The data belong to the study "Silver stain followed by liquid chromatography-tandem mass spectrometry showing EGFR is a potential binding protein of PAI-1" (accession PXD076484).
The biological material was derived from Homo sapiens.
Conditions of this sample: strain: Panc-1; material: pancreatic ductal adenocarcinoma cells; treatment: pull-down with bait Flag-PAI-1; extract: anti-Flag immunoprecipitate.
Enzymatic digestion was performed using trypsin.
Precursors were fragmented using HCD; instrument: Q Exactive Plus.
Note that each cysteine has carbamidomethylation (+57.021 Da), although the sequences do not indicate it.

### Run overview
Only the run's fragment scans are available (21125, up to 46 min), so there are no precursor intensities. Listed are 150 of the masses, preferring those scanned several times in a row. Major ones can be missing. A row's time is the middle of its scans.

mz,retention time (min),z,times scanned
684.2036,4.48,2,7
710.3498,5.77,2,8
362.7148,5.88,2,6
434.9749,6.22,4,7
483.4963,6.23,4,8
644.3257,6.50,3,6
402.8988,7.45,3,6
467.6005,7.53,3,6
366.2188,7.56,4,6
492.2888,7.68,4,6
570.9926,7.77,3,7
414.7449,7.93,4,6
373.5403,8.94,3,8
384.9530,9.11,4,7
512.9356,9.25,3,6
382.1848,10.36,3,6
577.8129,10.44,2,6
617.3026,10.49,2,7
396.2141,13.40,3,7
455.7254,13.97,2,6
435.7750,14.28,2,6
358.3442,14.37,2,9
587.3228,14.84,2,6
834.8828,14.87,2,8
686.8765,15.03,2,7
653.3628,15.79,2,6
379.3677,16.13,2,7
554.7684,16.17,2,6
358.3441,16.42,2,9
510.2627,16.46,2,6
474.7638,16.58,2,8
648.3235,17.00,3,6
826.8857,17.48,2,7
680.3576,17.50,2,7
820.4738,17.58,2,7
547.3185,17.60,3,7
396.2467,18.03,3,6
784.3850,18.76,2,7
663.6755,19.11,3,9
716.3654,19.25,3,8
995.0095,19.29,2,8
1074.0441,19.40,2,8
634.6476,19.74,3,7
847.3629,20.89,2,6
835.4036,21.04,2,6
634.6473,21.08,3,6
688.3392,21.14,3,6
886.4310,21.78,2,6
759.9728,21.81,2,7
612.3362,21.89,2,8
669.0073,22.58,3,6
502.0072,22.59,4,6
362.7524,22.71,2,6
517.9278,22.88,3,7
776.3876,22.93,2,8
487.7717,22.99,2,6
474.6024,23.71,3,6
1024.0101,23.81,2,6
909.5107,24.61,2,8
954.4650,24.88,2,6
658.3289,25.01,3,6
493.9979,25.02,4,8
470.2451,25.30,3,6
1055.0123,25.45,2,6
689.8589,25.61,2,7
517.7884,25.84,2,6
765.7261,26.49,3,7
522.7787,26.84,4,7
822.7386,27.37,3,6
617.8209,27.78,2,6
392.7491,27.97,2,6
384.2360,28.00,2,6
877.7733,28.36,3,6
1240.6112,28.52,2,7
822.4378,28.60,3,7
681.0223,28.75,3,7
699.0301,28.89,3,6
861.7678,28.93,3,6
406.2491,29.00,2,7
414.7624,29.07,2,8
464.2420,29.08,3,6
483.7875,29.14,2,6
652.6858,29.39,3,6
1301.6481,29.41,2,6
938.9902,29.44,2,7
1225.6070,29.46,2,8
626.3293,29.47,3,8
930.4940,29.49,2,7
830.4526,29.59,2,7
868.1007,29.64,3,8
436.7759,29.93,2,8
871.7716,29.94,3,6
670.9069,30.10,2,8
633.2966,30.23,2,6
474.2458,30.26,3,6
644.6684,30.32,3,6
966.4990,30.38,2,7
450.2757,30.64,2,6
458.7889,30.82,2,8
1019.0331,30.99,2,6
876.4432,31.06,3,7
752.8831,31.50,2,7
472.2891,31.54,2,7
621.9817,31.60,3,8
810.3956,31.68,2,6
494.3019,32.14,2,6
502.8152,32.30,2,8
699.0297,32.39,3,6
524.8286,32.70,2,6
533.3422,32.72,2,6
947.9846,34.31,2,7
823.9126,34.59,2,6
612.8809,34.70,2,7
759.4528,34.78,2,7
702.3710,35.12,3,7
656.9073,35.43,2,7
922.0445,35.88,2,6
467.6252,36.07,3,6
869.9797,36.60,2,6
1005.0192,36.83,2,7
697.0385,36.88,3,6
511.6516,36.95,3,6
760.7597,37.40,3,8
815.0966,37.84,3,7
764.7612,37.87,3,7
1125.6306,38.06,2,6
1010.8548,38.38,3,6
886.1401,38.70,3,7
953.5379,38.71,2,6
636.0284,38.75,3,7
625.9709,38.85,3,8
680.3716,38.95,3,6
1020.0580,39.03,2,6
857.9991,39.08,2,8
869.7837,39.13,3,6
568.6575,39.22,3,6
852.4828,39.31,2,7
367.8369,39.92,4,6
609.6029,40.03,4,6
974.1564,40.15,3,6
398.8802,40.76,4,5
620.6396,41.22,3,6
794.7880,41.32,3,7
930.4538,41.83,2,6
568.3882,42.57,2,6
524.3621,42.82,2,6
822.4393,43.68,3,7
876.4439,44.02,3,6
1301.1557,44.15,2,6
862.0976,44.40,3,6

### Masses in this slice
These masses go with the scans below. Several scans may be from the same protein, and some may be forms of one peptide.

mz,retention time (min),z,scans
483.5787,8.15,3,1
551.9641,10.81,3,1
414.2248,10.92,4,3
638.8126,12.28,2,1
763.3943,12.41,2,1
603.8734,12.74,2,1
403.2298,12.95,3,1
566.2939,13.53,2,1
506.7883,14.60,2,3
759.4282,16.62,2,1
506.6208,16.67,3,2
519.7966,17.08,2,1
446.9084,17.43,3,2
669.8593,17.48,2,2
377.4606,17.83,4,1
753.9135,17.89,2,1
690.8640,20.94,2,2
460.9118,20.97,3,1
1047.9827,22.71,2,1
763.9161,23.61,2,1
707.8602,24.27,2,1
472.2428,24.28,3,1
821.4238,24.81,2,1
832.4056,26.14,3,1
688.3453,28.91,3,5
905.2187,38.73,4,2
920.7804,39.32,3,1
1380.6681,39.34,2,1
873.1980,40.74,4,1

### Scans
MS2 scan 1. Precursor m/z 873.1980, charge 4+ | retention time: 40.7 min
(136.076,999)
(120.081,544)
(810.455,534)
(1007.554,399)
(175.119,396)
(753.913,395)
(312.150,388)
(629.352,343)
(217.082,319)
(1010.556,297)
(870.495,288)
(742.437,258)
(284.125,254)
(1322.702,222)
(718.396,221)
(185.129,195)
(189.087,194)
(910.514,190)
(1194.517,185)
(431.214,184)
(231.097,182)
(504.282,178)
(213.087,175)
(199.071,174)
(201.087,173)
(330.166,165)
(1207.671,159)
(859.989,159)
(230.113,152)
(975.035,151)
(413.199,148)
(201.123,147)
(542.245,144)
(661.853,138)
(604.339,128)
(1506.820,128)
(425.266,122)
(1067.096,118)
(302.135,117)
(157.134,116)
Top hit: DTLTEEETQFYIAETVLAIDSIHQLGFIHR
Probability: 0.99
Alternatives: none
Protein: Serine/threonine-protein kinase 38 (STK38, Q15208)
Annotated peaks: 175.12 [y1], 425.27 [y3], 629.35 [y5], 742.44 [y6], 870.50 [y7], 1007.55 [y8], 504.28 [y8 2+], 1207.67 [y10], 604.34 [y10 2+], 1322.70 [y11], 661.85 [y11 2+], 718.40 [y12 2+], 1506.82 [y13], 753.91 [y13 2+], 810.46 [y14 2+], 859.99 [y15 2+], 910.51 [y16 2+], 975.04 [y17 2+], 1010.56 [y18 2+], 1067.10 [y19 2+], 217.08 [b2], 330.17 [b3], 431.21 [b4], 1194.52 [b10], 199.07 [b2-H2O], 413.20 [b4-H2O], 542.25 [b5-H2O], 189.09 [a2], 157.13 [internal IA-CO], 185.13 [internal IA], 201.09 [internal AE], 201.12 [internal TV], 213.09 [internal TE-H2O], 230.11 [internal TQ], 231.10 [internal TE], 284.13 [internal AET-H2O], 302.14 [internal AET], 120.08 [imm. F], 136.08 [imm. Y]

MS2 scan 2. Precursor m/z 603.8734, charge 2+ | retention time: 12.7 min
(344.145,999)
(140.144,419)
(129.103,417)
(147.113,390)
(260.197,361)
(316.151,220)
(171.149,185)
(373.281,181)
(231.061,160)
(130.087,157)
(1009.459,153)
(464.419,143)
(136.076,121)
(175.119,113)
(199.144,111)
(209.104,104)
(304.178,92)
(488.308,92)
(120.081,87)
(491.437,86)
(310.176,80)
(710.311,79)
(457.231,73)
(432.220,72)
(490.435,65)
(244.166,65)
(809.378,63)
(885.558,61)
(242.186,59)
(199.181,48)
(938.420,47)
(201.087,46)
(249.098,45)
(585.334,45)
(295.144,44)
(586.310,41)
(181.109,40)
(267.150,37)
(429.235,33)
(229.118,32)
Top hit: HALPPGFVLKK
Probability: 0.90
Alternatives: none
Protein: Zinc finger CCCH domain-containing protein 15 (ZC3H15, Q8WU90)
Annotated peaks: 147.11 [y1], 885.56 [y8], 209.10 [b2], 129.10 [y1-H2O], 130.09 [y1-NH3], 304.18 [b3-H2O], 181.11 [a2], 120.08 [imm. F]
Further peaks fit a co-eluting peptide: VVAEVYDQER [z=2] - 175.12 [y1], 199.14 [b2], 432.22 [y3], 710.31 [y5], 809.38 [y6], 938.42 [y7], 1009.46 [y8]

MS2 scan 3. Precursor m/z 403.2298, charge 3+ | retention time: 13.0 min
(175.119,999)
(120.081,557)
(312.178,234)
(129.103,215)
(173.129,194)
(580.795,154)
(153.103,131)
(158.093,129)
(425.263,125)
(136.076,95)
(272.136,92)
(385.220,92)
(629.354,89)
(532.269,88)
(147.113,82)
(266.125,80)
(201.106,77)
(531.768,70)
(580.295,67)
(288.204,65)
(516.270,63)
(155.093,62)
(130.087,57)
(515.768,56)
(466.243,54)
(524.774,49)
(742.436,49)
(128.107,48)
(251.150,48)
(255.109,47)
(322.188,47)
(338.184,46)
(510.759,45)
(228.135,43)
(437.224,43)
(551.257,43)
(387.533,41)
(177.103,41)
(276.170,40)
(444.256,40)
Relative to scan 1, the neutral mass is about 2282.10 Da lighter. Shared peaks include that scan's y1, y3, y5 and y6.
Top hit: SIHQLGFIHR
Probability: 0.99
Alternatives: none
Protein: Serine/threonine-protein kinase 38 (STK38, Q15208)
Annotated peaks: 175.12 [y1], 312.18 [y2], 425.26 [y3], 629.35 [y5], 742.44 [y6], 338.18 [b3], 466.24 [b4], 158.09 [y1-NH3], 173.13 [a2], 251.15 [internal IH], 266.13 [internal HQ], 120.08 [imm. F]

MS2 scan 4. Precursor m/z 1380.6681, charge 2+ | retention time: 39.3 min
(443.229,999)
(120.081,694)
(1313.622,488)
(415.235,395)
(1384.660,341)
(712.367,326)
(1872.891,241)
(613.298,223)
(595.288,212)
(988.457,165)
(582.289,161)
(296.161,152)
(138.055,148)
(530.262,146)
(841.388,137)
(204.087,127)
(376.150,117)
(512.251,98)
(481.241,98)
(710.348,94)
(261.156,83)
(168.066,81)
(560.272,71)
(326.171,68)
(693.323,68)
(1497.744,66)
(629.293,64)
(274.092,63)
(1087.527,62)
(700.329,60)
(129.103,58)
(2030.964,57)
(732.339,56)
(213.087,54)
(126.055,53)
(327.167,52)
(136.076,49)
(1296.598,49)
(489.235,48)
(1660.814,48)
Top hit: [Gln->pyro-Glu]-QLAFSTVGTPDYIAPEVFMQTGYNK
Probability: 0.99
Alternatives: none
Protein: Serine/threonine-protein kinase 38 (STK38, Q15208)
Annotated peaks: 261.16 [y2], 481.24 [y4], 582.29 [y5], 710.35 [y6], 841.39 [y7], 988.46 [y8], 1087.53 [y9], 1313.62 [y11], 1384.66 [y12], 1497.74 [y13], 1660.81 [y14], 1872.89 [y16], 2030.96 [y18], 296.16 [b3], 443.23 [b4], 530.26 [b5], 129.10 [y1-H2O], 693.32 [y6-NH3], 1296.60 [y11-NH3], 512.25 [b5-H2O], 613.30 [b6-H2O], 712.37 [b7-H2O], 415.24 [a4], 213.09 [internal PD], 326.17 [internal PEV], 376.15 [internal PDY], 489.24 [internal PDYI], 560.27 [internal PDYIA], 732.34 [internal PEVFMQ], 120.08 [imm. F], 136.08 [imm. Y]

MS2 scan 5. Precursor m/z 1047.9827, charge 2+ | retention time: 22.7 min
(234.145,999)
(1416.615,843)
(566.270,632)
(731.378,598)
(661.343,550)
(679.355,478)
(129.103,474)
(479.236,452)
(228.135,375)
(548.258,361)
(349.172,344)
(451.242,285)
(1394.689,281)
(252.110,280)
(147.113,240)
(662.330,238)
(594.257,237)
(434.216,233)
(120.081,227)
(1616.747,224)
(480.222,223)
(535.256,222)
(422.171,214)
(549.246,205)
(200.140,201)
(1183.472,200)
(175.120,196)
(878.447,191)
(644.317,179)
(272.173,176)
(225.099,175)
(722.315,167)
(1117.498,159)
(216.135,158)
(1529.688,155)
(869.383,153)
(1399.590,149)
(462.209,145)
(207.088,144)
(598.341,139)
Top hit: NLNHSLPSDFTFQNMN[Deamidated]SK
Probability: 0.99
Alternatives: none
Protein: Serine/threonine-protein kinase 38 (STK38, Q15208)
Annotated peaks: 147.11 [y1], 234.15 [y2], 349.17 [y3], 594.26 [y5], 722.32 [y6], 869.38 [y7], 1117.50 [y9], 1416.62 [y12], 1529.69 [y13], 228.14 [b2], 479.24 [b4], 566.27 [b5], 679.36 [b6], 129.10 [y1-H2O], 216.14 [y2-H2O], 1399.59 [y12-NH3], 462.21 [b4-NH3], 548.26 [b5-H2O], 549.25 [b5-NH3], 661.34 [b6-H2O], 662.33 [b6-NH3], 200.14 [a2], 451.24 [a4], 207.09 [internal HS-H2O], 225.10 [internal HS], 252.11 [internal NH], 120.08 [imm. F]

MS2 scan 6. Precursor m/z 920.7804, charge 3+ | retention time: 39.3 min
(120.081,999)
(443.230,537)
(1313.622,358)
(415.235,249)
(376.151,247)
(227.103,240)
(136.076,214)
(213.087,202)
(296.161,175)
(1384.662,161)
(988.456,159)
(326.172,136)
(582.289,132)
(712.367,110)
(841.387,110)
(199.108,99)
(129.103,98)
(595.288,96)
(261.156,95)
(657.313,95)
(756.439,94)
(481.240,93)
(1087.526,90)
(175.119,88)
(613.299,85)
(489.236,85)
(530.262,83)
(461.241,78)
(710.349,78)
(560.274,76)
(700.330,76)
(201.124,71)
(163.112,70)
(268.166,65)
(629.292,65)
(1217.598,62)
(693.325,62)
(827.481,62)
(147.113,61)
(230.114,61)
Same neutral mass as scan 4, at another charge and at about the same time. Shared peaks include that scan's y4, y5, y6, y7, y8, y9, y11 and y12.
Top hit: [Gln->pyro-Glu]-QLAFSTVGTPDYIAPEVFMQTGYNK
Probability: 0.99
Alternatives: none
Protein: Serine/threonine-protein kinase 38 (STK38, Q15208)
Annotated peaks: 147.11 [y1], 261.16 [y2], 481.24 [y4], 582.29 [y5], 710.35 [y6], 841.39 [y7], 988.46 [y8], 1087.53 [y9], 1313.62 [y11], 657.31 [y11 2+], 1384.66 [y12], 296.16 [b3], 443.23 [b4], 530.26 [b5], 129.10 [y1-H2O], 693.33 [y6-NH3], 613.30 [b6-H2O], 712.37 [b7-H2O], 268.17 [a3], 415.24 [a4], 199.11 [internal TP], 201.12 [internal TV], 213.09 [internal PD], 227.10 [internal PE], 230.11 [internal QT], 326.17 [internal PEV], 376.15 [internal PDY], 489.24 [internal PDYI], 560.27 [internal PDYIA], 120.08 [imm. F], 136.08 [imm. Y]

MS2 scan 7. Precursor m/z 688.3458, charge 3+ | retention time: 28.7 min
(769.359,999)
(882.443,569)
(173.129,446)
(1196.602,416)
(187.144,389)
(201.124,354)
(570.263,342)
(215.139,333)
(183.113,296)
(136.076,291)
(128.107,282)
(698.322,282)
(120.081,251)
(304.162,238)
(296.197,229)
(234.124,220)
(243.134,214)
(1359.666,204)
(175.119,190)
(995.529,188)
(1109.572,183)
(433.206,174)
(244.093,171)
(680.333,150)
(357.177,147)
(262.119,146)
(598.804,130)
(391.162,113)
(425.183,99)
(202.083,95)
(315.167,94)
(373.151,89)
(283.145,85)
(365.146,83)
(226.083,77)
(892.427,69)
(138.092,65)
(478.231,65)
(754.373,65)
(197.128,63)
Top hit: VTLENFYSNLIAQHEER
Probability: 0.99
Alternatives: none
Protein: Serine/threonine-protein kinase 38 (STK38, Q15208)
Annotated peaks: 175.12 [y1], 304.16 [y2], 433.21 [y3], 570.26 [y4], 698.32 [y5], 769.36 [y6], 882.44 [y7], 995.53 [y8], 1109.57 [y9], 1196.60 [y10], 598.80 [y10 2+], 1359.67 [y11], 680.33 [y11 2+], 201.12 [b2], 183.11 [b2-H2O], 296.20 [b3-H2O], 173.13 [a2], 187.14 [internal TL-CO], 197.13 [internal TL-H2O], 202.08 [internal SN], 215.14 [internal TL], 226.08 [internal EN-H2O], 234.12 [internal NF-CO], 243.13 [internal LE], 244.09 [internal EN], 262.12 [internal NF], 315.17 [internal SNL], 357.18 [internal LEN], 365.15 [internal YSN], 373.15 [internal ENF-H2O], 391.16 [internal ENF], 425.18 [internal NFY], 478.23 [internal YSNL], 120.08 [imm. F], 136.08 [imm. Y]

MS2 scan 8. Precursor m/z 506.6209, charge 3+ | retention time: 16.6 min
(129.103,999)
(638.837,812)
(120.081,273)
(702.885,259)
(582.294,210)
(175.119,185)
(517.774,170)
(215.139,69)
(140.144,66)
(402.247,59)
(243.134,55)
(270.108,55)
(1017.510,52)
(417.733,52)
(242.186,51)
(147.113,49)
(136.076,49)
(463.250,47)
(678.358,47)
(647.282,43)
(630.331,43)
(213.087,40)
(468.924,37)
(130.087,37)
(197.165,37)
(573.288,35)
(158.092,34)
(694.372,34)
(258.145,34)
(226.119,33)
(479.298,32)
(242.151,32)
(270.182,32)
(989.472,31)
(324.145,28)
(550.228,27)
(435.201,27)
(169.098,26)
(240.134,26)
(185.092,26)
Top hit: IKLEAERFENLR
Probability: 0.99
Alternatives: none
Protein: Serine--tRNA ligase, cytoplasmic (SARS1, P49591)
Annotated peaks: 175.12 [y1], 402.25 [y3], 678.36 [y5], 417.73 [y6 2+], 517.77 [y8 2+], 582.29 [y9 2+], 638.84 [y10 2+], 702.89 [y11 2+], 468.92 [y11 3+], 242.19 [b2], 158.09 [y1-NH3], 1017.51 [y8-NH3], 573.29 [y9-H2O 2+], 694.37 [y11-NH3 2+], 215.14 [internal LE-CO], 243.13 [internal LE], 120.08 [imm. F]

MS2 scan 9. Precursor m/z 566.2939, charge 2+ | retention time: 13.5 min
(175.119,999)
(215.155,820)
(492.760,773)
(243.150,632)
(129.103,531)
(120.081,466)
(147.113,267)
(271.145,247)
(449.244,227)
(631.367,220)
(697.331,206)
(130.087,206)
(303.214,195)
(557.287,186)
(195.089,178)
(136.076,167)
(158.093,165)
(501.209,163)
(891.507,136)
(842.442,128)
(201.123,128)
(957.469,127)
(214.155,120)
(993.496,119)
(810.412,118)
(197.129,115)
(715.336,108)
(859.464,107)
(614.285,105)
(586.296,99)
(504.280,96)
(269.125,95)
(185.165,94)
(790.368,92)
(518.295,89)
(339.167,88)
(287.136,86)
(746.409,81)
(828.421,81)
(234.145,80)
Top hit: unassigned

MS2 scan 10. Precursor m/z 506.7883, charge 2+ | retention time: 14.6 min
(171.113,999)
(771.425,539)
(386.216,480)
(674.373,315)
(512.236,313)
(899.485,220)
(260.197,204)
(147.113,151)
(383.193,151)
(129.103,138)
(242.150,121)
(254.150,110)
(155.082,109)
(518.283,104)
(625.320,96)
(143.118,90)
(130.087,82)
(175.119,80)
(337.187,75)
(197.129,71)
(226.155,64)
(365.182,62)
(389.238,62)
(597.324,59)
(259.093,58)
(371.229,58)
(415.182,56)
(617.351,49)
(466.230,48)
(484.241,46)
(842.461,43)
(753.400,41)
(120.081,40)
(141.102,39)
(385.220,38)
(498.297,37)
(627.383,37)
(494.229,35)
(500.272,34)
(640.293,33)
Top hit: IGAPGVEEIK
Probability: 0.99
Alternatives: none
Protein: Serine/threonine-protein kinase 38 (STK38, Q15208)
Annotated peaks: 147.11 [y1], 260.20 [y2], 389.24 [y3], 518.28 [y4], 617.35 [y5], 674.37 [y6], 771.43 [y7], 386.22 [y7 2+], 842.46 [y8], 899.49 [y9], 171.11 [b2], 242.15 [b3], 129.10 [y1-H2O], 130.09 [y1-NH3], 371.23 [y3-H2O], 500.27 [y4-H2O], 143.12 [a2], 155.08 [internal PG], 254.15 [internal PGV], 259.09 [internal EE], 383.19 [internal PGVE], 415.18 [internal GVEE], 512.24 [internal PGVEE], 625.32 [internal PGVEEI]

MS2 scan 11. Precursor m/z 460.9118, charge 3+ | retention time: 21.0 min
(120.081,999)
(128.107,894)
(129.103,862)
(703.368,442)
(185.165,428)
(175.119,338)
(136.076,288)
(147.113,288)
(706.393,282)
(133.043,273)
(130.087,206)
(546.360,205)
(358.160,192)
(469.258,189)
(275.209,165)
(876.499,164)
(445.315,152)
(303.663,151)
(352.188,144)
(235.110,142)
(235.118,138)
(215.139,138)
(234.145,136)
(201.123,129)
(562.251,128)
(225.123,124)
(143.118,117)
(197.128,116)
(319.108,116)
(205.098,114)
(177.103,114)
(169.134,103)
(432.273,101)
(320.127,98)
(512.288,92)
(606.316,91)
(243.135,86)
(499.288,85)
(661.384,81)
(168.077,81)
Top hit: [Acetyl]-LSDFGLCTGLKK
Probability: 0.90
Alternatives: none
Protein: Serine/threonine-protein kinase 38 (STK38, Q15208) (or a close relative)
Annotated peaks: 147.11 [y1], 275.21 [y2], 445.32 [y4], 546.36 [y5], 706.39 [y6], 876.50 [y8], 512.29 [y9 2+], 243.14 [b2], 358.16 [b3], 562.25 [b5], 129.10 [y1-H2O], 130.09 [y1-NH3], 225.12 [b2-H2O], 128.11 [a1], 215.14 [a2], 177.10 [internal FG-CO], 205.10 [internal FG], 319.11 [internal CTG], 320.13 [internal DFG], 120.08 [imm. F], 133.04 [imm. C(cam)]

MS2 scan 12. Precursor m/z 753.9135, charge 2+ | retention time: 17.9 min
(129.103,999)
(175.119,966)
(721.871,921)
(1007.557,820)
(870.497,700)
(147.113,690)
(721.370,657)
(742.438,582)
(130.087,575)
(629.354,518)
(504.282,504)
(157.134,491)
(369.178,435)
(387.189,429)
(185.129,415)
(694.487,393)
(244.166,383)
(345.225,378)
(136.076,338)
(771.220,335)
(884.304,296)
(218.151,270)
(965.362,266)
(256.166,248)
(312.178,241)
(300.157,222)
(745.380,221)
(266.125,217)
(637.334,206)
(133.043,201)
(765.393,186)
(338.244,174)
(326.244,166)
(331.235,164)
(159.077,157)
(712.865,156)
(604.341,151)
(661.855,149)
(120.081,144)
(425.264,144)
Compared with scan 3, the neutral mass is about 299.14 Da heavier. The peaks in common include scan 3's y1, y2, y3, y5 and y6. Shifted by that mass: that scan's b3 to 637.33 (b6 here), b4 to 765.39 (b7 here).
Top hit: AIDSIHQLGFIHR
Probability: 0.99
Alternatives: none
Protein: Serine/threonine-protein kinase 38 (STK38, Q15208)
Annotated peaks: 175.12 [y1], 312.18 [y2], 425.26 [y3], 629.35 [y5], 742.44 [y6], 870.50 [y7], 1007.56 [y8], 504.28 [y8 2+], 604.34 [y10 2+], 661.86 [y11 2+], 185.13 [b2], 300.16 [b3], 387.19 [b4], 637.33 [b6], 765.39 [b7], 369.18 [b4-H2O], 157.13 [a2], 266.13 [internal HQ], 120.08 [imm. F]

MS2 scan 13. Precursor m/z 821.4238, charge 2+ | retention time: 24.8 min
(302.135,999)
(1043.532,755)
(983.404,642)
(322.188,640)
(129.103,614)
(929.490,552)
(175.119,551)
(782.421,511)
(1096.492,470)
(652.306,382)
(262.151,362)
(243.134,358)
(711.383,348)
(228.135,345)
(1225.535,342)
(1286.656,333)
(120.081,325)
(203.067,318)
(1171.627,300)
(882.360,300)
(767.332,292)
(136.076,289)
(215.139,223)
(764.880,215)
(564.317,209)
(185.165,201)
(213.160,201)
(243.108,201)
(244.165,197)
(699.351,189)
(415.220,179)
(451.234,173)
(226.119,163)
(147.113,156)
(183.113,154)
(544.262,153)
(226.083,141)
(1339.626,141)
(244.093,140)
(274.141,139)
Top hit: INQDKNFAFLEFR
Probability: 0.99
Alternatives: none
Protein: Splicing factor U2AF 65 kDa subunit (U2AF2, P26368)
Annotated peaks: 175.12 [y1], 322.19 [y2], 451.23 [y3], 564.32 [y4], 711.38 [y5], 782.42 [y6], 929.49 [y7], 1043.53 [y8], 1171.63 [y9], 1286.66 [y10], 764.88 [y12 2+], 228.14 [b2], 699.35 [y11-NH3 2+], 215.14 [internal LE-CO], 243.11 [internal NQ], 243.13 [internal LE], 244.09 [internal QD], 120.08 [imm. F]

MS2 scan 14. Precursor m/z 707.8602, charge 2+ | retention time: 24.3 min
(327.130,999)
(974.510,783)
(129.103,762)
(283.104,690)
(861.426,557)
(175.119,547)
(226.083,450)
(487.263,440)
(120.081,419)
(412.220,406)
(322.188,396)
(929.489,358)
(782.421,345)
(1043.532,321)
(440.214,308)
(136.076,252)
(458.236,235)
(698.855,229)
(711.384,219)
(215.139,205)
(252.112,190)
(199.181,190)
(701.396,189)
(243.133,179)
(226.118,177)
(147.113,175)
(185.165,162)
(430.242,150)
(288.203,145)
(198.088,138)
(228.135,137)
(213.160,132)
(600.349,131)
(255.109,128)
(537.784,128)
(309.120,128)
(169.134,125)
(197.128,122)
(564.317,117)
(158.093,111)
Compared with scan 13, this peptide measures about 227.13 Da lighter. Recurring here: scan 13's y1, y2, y4, y5, y6, y7 and y8.
Top hit: QDKNFAFLEFR
Probability: 0.99
Alternatives: none
Protein: Splicing factor U2AF 65 kDa subunit (U2AF2, P26368)
Annotated peaks: 175.12 [y1], 322.19 [y2], 564.32 [y4], 711.38 [y5], 782.42 [y6], 929.49 [y7], 1043.53 [y8], 158.09 [y1-NH3], 226.08 [b2-H2O], 698.86 [precursor-H2O 2+], 120.08 [imm. F]

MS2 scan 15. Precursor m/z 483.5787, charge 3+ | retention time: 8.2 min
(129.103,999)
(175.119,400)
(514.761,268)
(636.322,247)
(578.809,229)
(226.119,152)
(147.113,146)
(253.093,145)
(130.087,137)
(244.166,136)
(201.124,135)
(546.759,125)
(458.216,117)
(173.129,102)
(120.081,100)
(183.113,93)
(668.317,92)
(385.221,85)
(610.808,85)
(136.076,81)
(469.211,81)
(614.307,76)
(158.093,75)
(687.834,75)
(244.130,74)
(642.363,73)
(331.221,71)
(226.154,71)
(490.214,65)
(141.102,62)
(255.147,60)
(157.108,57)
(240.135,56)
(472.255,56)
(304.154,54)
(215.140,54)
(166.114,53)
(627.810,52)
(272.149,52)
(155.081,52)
Top hit: IDKLEQDM[Oxidation]ERR
Probability: 0.99
Alternatives: none
Protein: Zinc finger CCCH domain-containing protein 15 (ZC3H15, Q8WU90)
Annotated peaks: 175.12 [y1], 331.22 [y2], 166.11 [y2 2+], 304.15 [y4 2+], 490.21 [y7 2+], 546.76 [y8 2+], 610.81 [y9 2+], 668.32 [y10 2+], 157.11 [y1-H2O], 158.09 [y1-NH3], 458.22 [y7-CH4SO 2+], 514.76 [y8-CH4SO 2+], 578.81 [y9-CH4SO 2+], 636.32 [y10-CH4SO 2+], 201.12 [a2]

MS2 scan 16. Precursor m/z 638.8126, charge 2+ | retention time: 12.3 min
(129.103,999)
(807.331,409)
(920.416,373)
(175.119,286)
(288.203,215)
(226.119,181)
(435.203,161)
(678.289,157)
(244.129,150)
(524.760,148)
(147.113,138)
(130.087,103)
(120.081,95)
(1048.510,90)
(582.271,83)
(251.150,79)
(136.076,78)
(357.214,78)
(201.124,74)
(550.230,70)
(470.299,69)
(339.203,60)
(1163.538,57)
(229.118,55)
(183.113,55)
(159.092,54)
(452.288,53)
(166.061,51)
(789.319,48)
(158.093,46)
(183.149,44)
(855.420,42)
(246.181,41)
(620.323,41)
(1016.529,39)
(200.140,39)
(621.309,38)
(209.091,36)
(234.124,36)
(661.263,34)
Compared with scan 15, the neutral mass is about 172.10 Da lighter. Recurring here: that scan's y1. Shifted by that mass, divided by the ion's charge: that scan's y9 2+ to 524.76 (y8 2+ here), y10 2+ to 582.27 (y9 2+ here).
Top hit: IDKLEQDMER
Probability: 0.99
Alternatives: none
Protein: Zinc finger CCCH domain-containing protein 15 (ZC3H15, Q8WU90)
Annotated peaks: 175.12 [y1], 435.20 [y3], 550.23 [y4], 678.29 [y5], 807.33 [y6], 920.42 [y7], 1048.51 [y8], 524.76 [y8 2+], 1163.54 [y9], 582.27 [y9 2+], 229.12 [b2], 357.21 [b3], 470.30 [b4], 158.09 [y1-NH3], 661.26 [y5-NH3], 789.32 [y6-H2O], 339.20 [b3-H2O], 452.29 [b4-H2O], 201.12 [a2], 244.13 [internal DK]

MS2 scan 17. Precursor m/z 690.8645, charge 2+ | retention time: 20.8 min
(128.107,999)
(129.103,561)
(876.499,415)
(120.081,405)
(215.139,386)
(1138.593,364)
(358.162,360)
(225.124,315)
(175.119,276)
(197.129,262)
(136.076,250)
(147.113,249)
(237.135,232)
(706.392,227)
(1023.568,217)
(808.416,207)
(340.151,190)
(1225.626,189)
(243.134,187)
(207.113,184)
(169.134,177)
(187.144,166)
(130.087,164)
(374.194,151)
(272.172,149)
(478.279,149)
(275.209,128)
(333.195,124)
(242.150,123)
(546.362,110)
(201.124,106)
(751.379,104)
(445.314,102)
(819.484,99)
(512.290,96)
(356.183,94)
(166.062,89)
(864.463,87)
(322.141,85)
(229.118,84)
Same neutral mass as scan 11, at another charge and at about the same time. The peaks in common include that scan's b3, y1, y2, y4, y5, y6, y8 and y9 2+.
Top hit: [Acetyl]-LSDFGLCTGLKK
Probability: 0.85
Alternatives: none
Protein: Serine/threonine-protein kinase 38 (STK38, Q15208) (or a close relative)
Annotated peaks: 147.11 [y1], 275.21 [y2], 445.31 [y4], 546.36 [y5], 706.39 [y6], 819.48 [y7], 876.50 [y8], 1023.57 [y9], 512.29 [y9 2+], 1138.59 [y10], 1225.63 [y11], 243.13 [b2], 358.16 [b3], 129.10 [y1-H2O], 130.09 [y1-NH3], 225.12 [b2-H2O], 340.15 [b3-H2O], 128.11 [a1], 215.14 [a2], 120.08 [imm. F]

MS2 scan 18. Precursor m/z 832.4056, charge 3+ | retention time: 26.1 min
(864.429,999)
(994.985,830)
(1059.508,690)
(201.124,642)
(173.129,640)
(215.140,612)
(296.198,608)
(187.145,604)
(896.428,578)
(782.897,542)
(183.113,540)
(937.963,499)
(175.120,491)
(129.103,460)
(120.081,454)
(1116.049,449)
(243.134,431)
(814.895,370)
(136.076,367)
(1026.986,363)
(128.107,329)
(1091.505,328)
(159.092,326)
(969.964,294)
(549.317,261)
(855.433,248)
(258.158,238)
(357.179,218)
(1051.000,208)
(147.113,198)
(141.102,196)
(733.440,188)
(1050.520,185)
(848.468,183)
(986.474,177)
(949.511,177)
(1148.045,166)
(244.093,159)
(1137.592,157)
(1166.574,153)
Relative to scan 7, the neutral mass is about 432.18 Da heavier. Shared peaks include that scan's b2 and y1. Moved by the same mass, divided by the ion's charge: that scan's y10 2+ to 814.90 (y13 2+ here), y11 2+ to 896.43 (y14 2+ here).
Top hit: VTLENFYSNLIAQHEEREM[Oxidation]R
Probability: 0.90
Alternatives: none
Protein: Serine/threonine-protein kinase 38 (STK38, Q15208)
Annotated peaks: 175.12 [y1], 814.90 [y13 2+], 896.43 [y14 2+], 969.96 [y15 2+], 1026.99 [y16 2+], 1091.51 [y17 2+], 1148.05 [y18 2+], 201.12 [b2], 258.16 [y2-CH4SO], 782.90 [y13-CH4SO 2+], 864.43 [y14-CH4SO 2+], 937.96 [y15-CH4SO 2+], 994.99 [y16-CH4SO 2+], 1059.51 [y17-CH4SO 2+], 1116.05 [y18-CH4SO 2+], 183.11 [b2-H2O], 296.20 [b3-H2O], 173.13 [a2], 357.18 [internal LEN], 120.08 [imm. F], 136.08 [imm. Y]

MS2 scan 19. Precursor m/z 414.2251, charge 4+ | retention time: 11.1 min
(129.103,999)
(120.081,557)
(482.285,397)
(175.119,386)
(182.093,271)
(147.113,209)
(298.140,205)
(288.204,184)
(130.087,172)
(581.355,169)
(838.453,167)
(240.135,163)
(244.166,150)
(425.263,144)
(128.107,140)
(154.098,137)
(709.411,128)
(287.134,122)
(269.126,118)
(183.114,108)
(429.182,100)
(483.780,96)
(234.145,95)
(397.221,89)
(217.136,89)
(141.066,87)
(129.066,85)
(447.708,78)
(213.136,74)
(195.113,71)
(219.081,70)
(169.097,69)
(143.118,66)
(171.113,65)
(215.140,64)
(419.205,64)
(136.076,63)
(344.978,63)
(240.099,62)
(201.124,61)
Top hit: KADMLEKEQVGHIR
Probability: 0.99
Alternatives: none
Protein: Serine/threonine-protein kinase 38 (STK38, Q15208)
Annotated peaks: 175.12 [y1], 288.20 [y2], 425.26 [y3], 213.14 [y3 2+], 482.29 [y4], 581.36 [y5], 709.41 [y6], 838.45 [y7], 483.78 [y8 2+], 183.11 [b2-NH3], 298.14 [b3-NH3], 429.18 [b4-NH3]

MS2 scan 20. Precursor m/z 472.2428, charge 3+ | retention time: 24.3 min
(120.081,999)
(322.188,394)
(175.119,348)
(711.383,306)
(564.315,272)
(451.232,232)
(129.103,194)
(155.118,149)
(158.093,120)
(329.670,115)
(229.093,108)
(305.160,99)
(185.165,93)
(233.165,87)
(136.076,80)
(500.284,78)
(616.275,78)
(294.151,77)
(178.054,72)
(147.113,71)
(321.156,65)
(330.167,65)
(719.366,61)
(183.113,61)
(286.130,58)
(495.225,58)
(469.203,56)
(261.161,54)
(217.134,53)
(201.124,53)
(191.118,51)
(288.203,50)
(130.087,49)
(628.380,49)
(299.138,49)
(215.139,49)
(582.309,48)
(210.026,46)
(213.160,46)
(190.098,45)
The same neutral mass as scan 14, in a different charge state and at about the same time. Recurring here: scan 14's y1, y2, y4 and y5.
Top hit: QDKNFAFLEFR
Probability: 0.99
Alternatives: none
Protein: Splicing factor U2AF 65 kDa subunit (U2AF2, P26368)
Annotated peaks: 175.12 [y1], 322.19 [y2], 451.23 [y3], 564.32 [y4], 711.38 [y5], 158.09 [y1-NH3], 305.16 [y2-NH3], 469.20 [b4-NH3], 616.28 [b5-NH3], 233.17 [internal FL-CO], 261.16 [internal FL], 120.08 [imm. F]

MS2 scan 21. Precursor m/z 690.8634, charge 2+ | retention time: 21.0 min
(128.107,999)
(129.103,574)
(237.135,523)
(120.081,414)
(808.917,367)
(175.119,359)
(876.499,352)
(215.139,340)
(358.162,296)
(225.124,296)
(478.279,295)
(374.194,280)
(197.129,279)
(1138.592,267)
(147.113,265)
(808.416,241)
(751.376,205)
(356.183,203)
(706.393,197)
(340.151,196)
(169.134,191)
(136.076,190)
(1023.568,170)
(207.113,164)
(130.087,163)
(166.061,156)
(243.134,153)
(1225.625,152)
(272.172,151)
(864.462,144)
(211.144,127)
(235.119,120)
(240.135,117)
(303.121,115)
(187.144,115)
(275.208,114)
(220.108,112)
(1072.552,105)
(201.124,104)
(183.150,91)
Same neutral mass as scan 11, at another charge and at about the same time. Shared peaks include that scan's b2, b3, y1, y2, y6 and y8.
Top hit: [Acetyl]-LSDFGLCTGLKK
Probability: 0.80
Alternatives: none
Protein: Serine/threonine-protein kinase 38 (STK38, Q15208) (or a close relative), if the peptide is right
Annotated peaks: 147.11 [y1], 275.21 [y2], 706.39 [y6], 876.50 [y8], 1023.57 [y9], 1138.59 [y10], 1225.63 [y11], 243.13 [b2], 358.16 [b3], 129.10 [y1-H2O], 130.09 [y1-NH3], 225.12 [b2-H2O], 340.15 [b3-H2O], 128.11 [a1], 215.14 [a2], 120.08 [imm. F]

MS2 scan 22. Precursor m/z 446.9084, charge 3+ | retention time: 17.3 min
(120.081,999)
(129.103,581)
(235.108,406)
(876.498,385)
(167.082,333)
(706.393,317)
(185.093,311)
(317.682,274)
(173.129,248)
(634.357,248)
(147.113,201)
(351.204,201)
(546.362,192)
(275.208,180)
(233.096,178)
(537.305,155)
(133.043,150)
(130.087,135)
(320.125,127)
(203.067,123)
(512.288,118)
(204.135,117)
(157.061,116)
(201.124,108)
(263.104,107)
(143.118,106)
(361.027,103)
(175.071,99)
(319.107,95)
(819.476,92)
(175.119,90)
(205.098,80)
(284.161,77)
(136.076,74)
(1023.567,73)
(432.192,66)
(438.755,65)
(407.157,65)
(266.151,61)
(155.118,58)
Compared with scan 11, the neutral mass is about 42.01 Da lighter. The peaks in common include scan 11's y1, y2, y5, y6, y8 and y9 2+. Moved by the same mass: scan 11's b2 to 201.12.
Top hit: LSDFGLCTGLKK
Probability: 0.99
Alternatives: none
Protein: Serine/threonine-protein kinase 38 (STK38, Q15208) (or a close relative)
Annotated peaks: 147.11 [y1], 275.21 [y2], 546.36 [y5], 706.39 [y6], 819.48 [y7], 876.50 [y8], 438.76 [y8 2+], 1023.57 [y9], 512.29 [y9 2+], 201.12 [b2], 129.10 [y1-H2O], 130.09 [y1-NH3], 173.13 [a2], 175.07 [internal SD-CO], 203.07 [internal SD], 205.10 [internal FG], 235.11 [internal DF-CO], 263.10 [internal DF], 319.11 [internal CTG], 320.13 [internal DFG], 407.16 [internal SDFG], 432.19 [internal GLCT], 120.08 [imm. F], 133.04 [imm. C(cam)]

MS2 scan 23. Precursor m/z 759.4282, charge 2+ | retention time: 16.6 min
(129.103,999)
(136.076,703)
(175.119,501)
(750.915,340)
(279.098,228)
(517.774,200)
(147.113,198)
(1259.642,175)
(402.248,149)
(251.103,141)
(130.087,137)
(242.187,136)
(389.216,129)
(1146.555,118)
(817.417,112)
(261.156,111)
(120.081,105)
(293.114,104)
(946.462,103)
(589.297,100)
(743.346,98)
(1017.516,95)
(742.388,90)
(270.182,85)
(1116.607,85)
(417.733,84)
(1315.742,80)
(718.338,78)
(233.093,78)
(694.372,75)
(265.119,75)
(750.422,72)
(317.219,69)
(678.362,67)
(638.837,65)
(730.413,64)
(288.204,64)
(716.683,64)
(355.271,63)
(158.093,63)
Same neutral mass as scan 8, at another charge and at about the same time. Recurring here: scan 8's b2, y1, y3, y5, y6 2+, y8 2+ and y10 2+.
Top hit: IKLEAERFENLR
Probability: 0.99
Alternatives: none
Protein: Serine--tRNA ligase, cytoplasmic (SARS1, P49591)
Annotated peaks: 175.12 [y1], 288.20 [y2], 402.25 [y3], 678.36 [y5], 417.73 [y6 2+], 517.77 [y8 2+], 638.84 [y10 2+], 242.19 [b2], 355.27 [b3], 1116.61 [b9], 158.09 [y1-NH3], 1017.52 [y8-NH3], 1146.56 [y9-NH3], 1259.64 [y10-NH3], 694.37 [y11-NH3 2+], 750.42 [precursor-H2O 2+], 750.92 [precursor-NH3 2+], 120.08 [imm. F]

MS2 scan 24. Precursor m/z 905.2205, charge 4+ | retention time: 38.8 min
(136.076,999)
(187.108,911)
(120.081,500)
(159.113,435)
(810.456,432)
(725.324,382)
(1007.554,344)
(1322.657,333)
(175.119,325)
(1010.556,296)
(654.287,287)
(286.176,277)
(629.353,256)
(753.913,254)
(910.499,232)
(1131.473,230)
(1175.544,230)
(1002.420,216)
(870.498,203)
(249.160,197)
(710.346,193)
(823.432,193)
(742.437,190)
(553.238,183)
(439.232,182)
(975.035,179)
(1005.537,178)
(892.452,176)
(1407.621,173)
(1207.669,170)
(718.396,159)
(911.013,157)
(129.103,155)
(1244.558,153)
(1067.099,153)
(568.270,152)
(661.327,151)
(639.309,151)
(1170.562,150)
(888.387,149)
Against scan 1, this peptide measures about 128.09 Da heavier. Recurring here: that scan's y8, y10, y12 2+, y13 2+, y14 2+, y17 2+, y18 2+ and y19 2+.
Top hit: KDTLTEEETQFYIAETVLAIDSIHQLGFIHR
Probability: 0.90
Alternatives: none
Protein: Serine/threonine-protein kinase 38 (STK38, Q15208)
Annotated peaks: 175.12 [y1], 629.35 [y5], 742.44 [y6], 870.50 [y7], 1007.55 [y8], 1207.67 [y10], 718.40 [y12 2+], 753.91 [y13 2+], 810.46 [y14 2+], 975.04 [y17 2+], 1010.56 [y18 2+], 1067.10 [y19 2+], 1175.54 [b10], 120.08 [imm. F], 136.08 [imm. Y]
Further peaks fit a co-eluting peptide: SVVPGGGAVEAALSIYLENYATSM[Oxidation]GSR [z=3] - 187.11 [b2], 286.18 [b3], 553.24 [y5], 654.29 [y6], 725.32 [y7], 888.39 [y8], 1131.47 [y10], 1244.56 [y11], 1407.62 [y12]

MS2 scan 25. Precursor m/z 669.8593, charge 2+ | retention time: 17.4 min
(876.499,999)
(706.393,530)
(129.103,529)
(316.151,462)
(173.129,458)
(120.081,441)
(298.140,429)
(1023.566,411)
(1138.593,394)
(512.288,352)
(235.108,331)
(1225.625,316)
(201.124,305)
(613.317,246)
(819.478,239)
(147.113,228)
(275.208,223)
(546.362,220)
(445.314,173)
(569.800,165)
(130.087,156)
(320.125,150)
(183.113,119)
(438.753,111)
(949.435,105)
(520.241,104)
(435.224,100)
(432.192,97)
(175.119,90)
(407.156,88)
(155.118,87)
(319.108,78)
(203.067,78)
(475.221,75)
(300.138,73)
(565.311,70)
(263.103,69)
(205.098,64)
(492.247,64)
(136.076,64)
Same neutral mass as scan 22, at another charge and at about the same time. The peaks in common include scan 22's y2, y5, y6, y7, y8, y8 2+, y9 and y9 2+.
Top hit: LSDFGLCTGLKK
Probability: 0.99
Alternatives: none
Protein: Serine/threonine-protein kinase 38 (STK38, Q15208) (or a close relative)
Annotated peaks: 147.11 [y1], 275.21 [y2], 445.31 [y4], 546.36 [y5], 706.39 [y6], 819.48 [y7], 876.50 [y8], 438.75 [y8 2+], 1023.57 [y9], 512.29 [y9 2+], 1138.59 [y10], 569.80 [y10 2+], 1225.63 [y11], 613.32 [y11 2+], 201.12 [b2], 316.15 [b3], 520.24 [b5], 129.10 [y1-H2O], 130.09 [y1-NH3], 183.11 [b2-H2O], 298.14 [b3-H2O], 173.13 [a2], 492.25 [a5], 203.07 [internal SD], 205.10 [internal FG], 235.11 [internal DF-CO], 263.10 [internal DF], 319.11 [internal CTG], 320.13 [internal DFG], 407.16 [internal SDFG], 432.19 [internal GLCT], 120.08 [imm. F]

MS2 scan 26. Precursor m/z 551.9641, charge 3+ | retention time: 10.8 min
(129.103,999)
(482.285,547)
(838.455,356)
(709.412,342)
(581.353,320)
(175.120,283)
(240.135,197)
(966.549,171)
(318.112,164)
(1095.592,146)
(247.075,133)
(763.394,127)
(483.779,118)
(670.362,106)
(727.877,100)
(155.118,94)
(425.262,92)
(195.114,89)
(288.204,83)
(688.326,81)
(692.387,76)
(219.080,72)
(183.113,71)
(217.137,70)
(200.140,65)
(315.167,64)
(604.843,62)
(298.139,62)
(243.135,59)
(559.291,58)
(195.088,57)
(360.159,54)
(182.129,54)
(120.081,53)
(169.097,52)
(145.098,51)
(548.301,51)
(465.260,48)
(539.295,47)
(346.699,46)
The same neutral mass as scan 19, at another charge and at about the same time. The peaks in common include scan 19's y1, y2, y3, y4, y5, y6, y7 and y8 2+.
Top hit: KADMLEKEQVGHIR
Probability: 0.99
Alternatives: none
Protein: Serine/threonine-protein kinase 38 (STK38, Q15208)
Annotated peaks: 175.12 [y1], 288.20 [y2], 425.26 [y3], 482.29 [y4], 581.35 [y5], 709.41 [y6], 838.46 [y7], 966.55 [y8], 483.78 [y8 2+], 1095.59 [y9], 548.30 [y9 2+], 604.84 [y10 2+], 670.36 [y11 2+], 727.88 [y12 2+], 763.39 [y13 2+], 200.14 [b2], 315.17 [b3], 559.29 [b5], 465.26 [y4-NH3], 692.39 [y6-NH3], 346.70 [y6-NH3 2+], 539.30 [y9-H2O 2+], 182.13 [b2-H2O], 183.11 [b2-NH3], 298.14 [b3-NH3], 195.09 [internal GH], 219.08 [internal DM-CO], 243.14 [internal LE], 247.08 [internal DM], 318.11 [internal ADM], 360.16 [internal DML]

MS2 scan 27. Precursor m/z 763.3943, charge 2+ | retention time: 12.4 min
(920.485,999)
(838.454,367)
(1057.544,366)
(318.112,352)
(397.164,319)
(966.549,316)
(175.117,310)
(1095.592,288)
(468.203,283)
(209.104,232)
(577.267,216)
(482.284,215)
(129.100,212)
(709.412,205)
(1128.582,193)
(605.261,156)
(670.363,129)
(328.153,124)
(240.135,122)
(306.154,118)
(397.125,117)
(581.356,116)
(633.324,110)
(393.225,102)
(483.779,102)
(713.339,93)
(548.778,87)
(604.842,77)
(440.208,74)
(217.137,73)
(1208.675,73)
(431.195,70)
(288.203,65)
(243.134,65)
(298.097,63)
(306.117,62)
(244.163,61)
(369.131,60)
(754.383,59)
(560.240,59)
Relative to scan 26, this peptide measures about 128.10 Da lighter. Shared peaks include scan 26's y5, y6, y7, y8, y8 2+, y9, y10 2+ and y11 2+. Moved by the same mass: that scan's b5 to 431.20 (b4 here).
Top hit: ADMLEKEQVGHIR
Probability: 0.99
Alternatives: none
Protein: Serine/threonine-protein kinase 38 (STK38, Q15208)
Annotated peaks: 175.12 [y1], 288.20 [y2], 482.28 [y4], 581.36 [y5], 709.41 [y6], 838.45 [y7], 966.55 [y8], 483.78 [y8 2+], 1095.59 [y9], 1208.68 [y10], 604.84 [y10 2+], 670.36 [y11 2+], 318.11 [b3], 431.20 [b4], 560.24 [b5], 754.38 [precursor-H2O 2+]

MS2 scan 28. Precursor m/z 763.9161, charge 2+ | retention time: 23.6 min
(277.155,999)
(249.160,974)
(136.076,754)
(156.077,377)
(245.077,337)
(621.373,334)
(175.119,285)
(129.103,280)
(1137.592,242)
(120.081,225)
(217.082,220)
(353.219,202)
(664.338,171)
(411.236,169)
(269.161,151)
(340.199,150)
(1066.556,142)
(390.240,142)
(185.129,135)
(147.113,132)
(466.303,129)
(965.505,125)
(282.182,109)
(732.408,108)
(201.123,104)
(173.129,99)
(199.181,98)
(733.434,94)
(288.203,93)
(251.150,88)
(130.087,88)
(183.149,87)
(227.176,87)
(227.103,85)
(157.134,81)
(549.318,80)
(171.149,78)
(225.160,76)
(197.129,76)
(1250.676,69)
Top hit: YLIATSEQPIAALH
Probability: 0.99
Alternatives: none
Protein: Serine--tRNA ligase, cytoplasmic (SARS1, P49591)
Annotated peaks: 156.08 [y1], 269.16 [y2], 340.20 [y3], 411.24 [y4], 621.37 [y6], 965.51 [y9], 1066.56 [y10], 1137.59 [y11], 1250.68 [y12], 277.16 [b2], 390.24 [b3], 251.15 [y2-H2O], 732.41 [y7-NH3], 249.16 [a2], 157.13 [internal IA-CO], 185.13 [internal IA], 199.18 [internal LI-CO], 217.08 [internal SE], 227.18 [internal LI], 282.18 [internal PIA], 353.22 [internal PIAA], 466.30 [internal PIAAL], 136.08 [imm. Y]

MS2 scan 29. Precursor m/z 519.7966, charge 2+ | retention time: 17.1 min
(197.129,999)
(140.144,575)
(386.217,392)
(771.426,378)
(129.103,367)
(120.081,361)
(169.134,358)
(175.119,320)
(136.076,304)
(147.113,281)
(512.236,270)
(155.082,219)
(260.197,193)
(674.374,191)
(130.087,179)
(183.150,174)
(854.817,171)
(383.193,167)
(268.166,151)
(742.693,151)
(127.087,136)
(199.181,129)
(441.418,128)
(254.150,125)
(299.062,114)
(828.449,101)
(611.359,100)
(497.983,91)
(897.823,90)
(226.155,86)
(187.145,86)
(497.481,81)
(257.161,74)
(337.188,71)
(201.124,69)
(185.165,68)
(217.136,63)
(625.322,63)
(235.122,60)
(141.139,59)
Against scan 10, this peptide measures about 26.02 Da heavier. Recurring here: scan 10's y1, y2, y6, y7 and y7 2+. Shifted by that mass: scan 10's b2 to 197.13, b3 to 268.17.
Top hit: [Delta:H(2)C(2)]-IGAPGVEEIK
Probability: 0.85
Alternatives: none
Protein: Serine/threonine-protein kinase 38 (STK38, Q15208)
Annotated peaks: 147.11 [y1], 260.20 [y2], 674.37 [y6], 771.43 [y7], 386.22 [y7 2+], 197.13 [b2], 268.17 [b3], 129.10 [y1-H2O], 130.09 [y1-NH3], 169.13 [a2], 254.15 [internal PGV], 383.19 [internal PGVE], 512.24 [internal PGVEE], 625.32 [internal PGVEEI]

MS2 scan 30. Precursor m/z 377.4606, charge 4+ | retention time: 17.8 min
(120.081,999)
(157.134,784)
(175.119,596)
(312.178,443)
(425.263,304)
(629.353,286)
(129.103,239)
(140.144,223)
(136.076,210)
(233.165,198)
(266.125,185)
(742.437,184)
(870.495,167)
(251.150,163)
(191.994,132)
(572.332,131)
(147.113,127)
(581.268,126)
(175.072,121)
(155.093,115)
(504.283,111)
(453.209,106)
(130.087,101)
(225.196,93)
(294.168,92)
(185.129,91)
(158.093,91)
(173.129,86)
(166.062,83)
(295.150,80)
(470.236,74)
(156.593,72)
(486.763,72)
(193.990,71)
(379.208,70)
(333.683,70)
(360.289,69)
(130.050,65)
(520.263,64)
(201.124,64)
The same neutral mass as scan 12, at another charge and at about the same time. Shared peaks include that scan's b2, y1, y2, y3, y5, y6, y7 and y8 2+.
Top hit: AIDSIHQLGFIHR
Probability: 0.99
Alternatives: none
Protein: Serine/threonine-protein kinase 38 (STK38, Q15208)
Annotated peaks: 175.12 [y1], 312.18 [y2], 156.59 [y2 2+], 425.26 [y3], 572.33 [y4], 629.35 [y5], 742.44 [y6], 870.50 [y7], 504.28 [y8 2+], 185.13 [b2], 158.09 [y1-NH3], 294.17 [y2-H2O], 295.15 [y2-NH3], 157.13 [a2], 173.13 [internal SI-CO], 201.12 [internal SI], 251.15 [internal IH], 266.13 [internal HQ], 379.21 [internal IHQ], 453.21 [internal DSIH], 120.08 [imm. F]

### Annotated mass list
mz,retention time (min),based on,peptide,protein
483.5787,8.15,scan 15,IDKLEQDM[Oxidation]ERR,ZC3H15
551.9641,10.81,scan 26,KADMLEKEQVGHIR,STK38
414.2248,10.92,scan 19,KADMLEKEQVGHIR,STK38
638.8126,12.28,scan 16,IDKLEQDMER,ZC3H15
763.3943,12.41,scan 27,ADMLEKEQVGHIR,STK38
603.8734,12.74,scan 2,HALPPGFVLKK,ZC3H15
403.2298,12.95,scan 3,SIHQLGFIHR,STK38
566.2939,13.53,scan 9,unknown,-
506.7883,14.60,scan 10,IGAPGVEEIK,STK38
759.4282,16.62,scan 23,IKLEAERFENLR,SARS1
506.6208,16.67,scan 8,IKLEAERFENLR,SARS1
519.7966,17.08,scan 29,[Delta:H(2)C(2)]-IGAPGVEEIK,STK38
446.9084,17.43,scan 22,LSDFGLCTGLKK,STK38 (or a close relative)
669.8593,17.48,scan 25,LSDFGLCTGLKK,STK38 (or a close relative)
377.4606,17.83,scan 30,AIDSIHQLGFIHR,STK38
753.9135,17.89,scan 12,AIDSIHQLGFIHR,STK38
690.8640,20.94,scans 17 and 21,[Acetyl]-LSDFGLCTGLKK,STK38 (or a close relative)
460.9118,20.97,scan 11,[Acetyl]-LSDFGLCTGLKK,STK38 (or a close relative)
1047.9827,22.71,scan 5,NLNHSLPSDFTFQNMN[Deamidated]SK,STK38
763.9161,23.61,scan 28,YLIATSEQPIAALH,SARS1
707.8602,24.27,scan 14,QDKNFAFLEFR,U2AF2
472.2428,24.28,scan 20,QDKNFAFLEFR,U2AF2
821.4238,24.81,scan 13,INQDKNFAFLEFR,U2AF2
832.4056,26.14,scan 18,VTLENFYSNLIAQHEEREM[Oxidation]R,STK38
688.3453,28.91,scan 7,VTLENFYSNLIAQHEER,STK38
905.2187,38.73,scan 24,KDTLTEEETQFYIAETVLAIDSIHQLGFIHR,STK38
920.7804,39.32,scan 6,[Gln->pyro-Glu]-QLAFSTVGTPDYIAPEVFMQTGYNK,STK38
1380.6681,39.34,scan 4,[Gln->pyro-Glu]-QLAFSTVGTPDYIAPEVFMQTGYNK,STK38
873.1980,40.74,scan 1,DTLTEEETQFYIAETVLAIDSIHQLGFIHR,STK38

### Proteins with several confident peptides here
- Scans 1, 3, 4, 5, 6, 7, 10, 11, 12, 17, 18, 19, 22, 24, 25, 26, 27, 29 and 30: 12 peptides of Serine/threonine-protein kinase 38 (STK38, Q15208). These scans cover residues 25-44, 122-135, 181-211, 228-239, 248-265, 277-301 and 368-377 of its 465 residues. 1 of the peptides could also come from a close relative. Scan 21 may belong here too.
- Scans 2, 15 and 16: 3 peptides of Zinc finger CCCH domain-containing protein 15 (ZC3H15, Q8WU90). These scans cover residues 209-219 and 267-277 of its 426 residues.
- Scans 8, 23 and 28: 2 peptides of Serine--tRNA ligase, cytoplasmic (SARS1, P49591). These scans cover residues 122-133 and 267-280 of its 514 residues.
- Scans 13, 14 and 20: 2 peptides of Splicing factor U2AF 65 kDa subunit (U2AF2, P26368). These scans cover residues 191-203 of its 475 residues.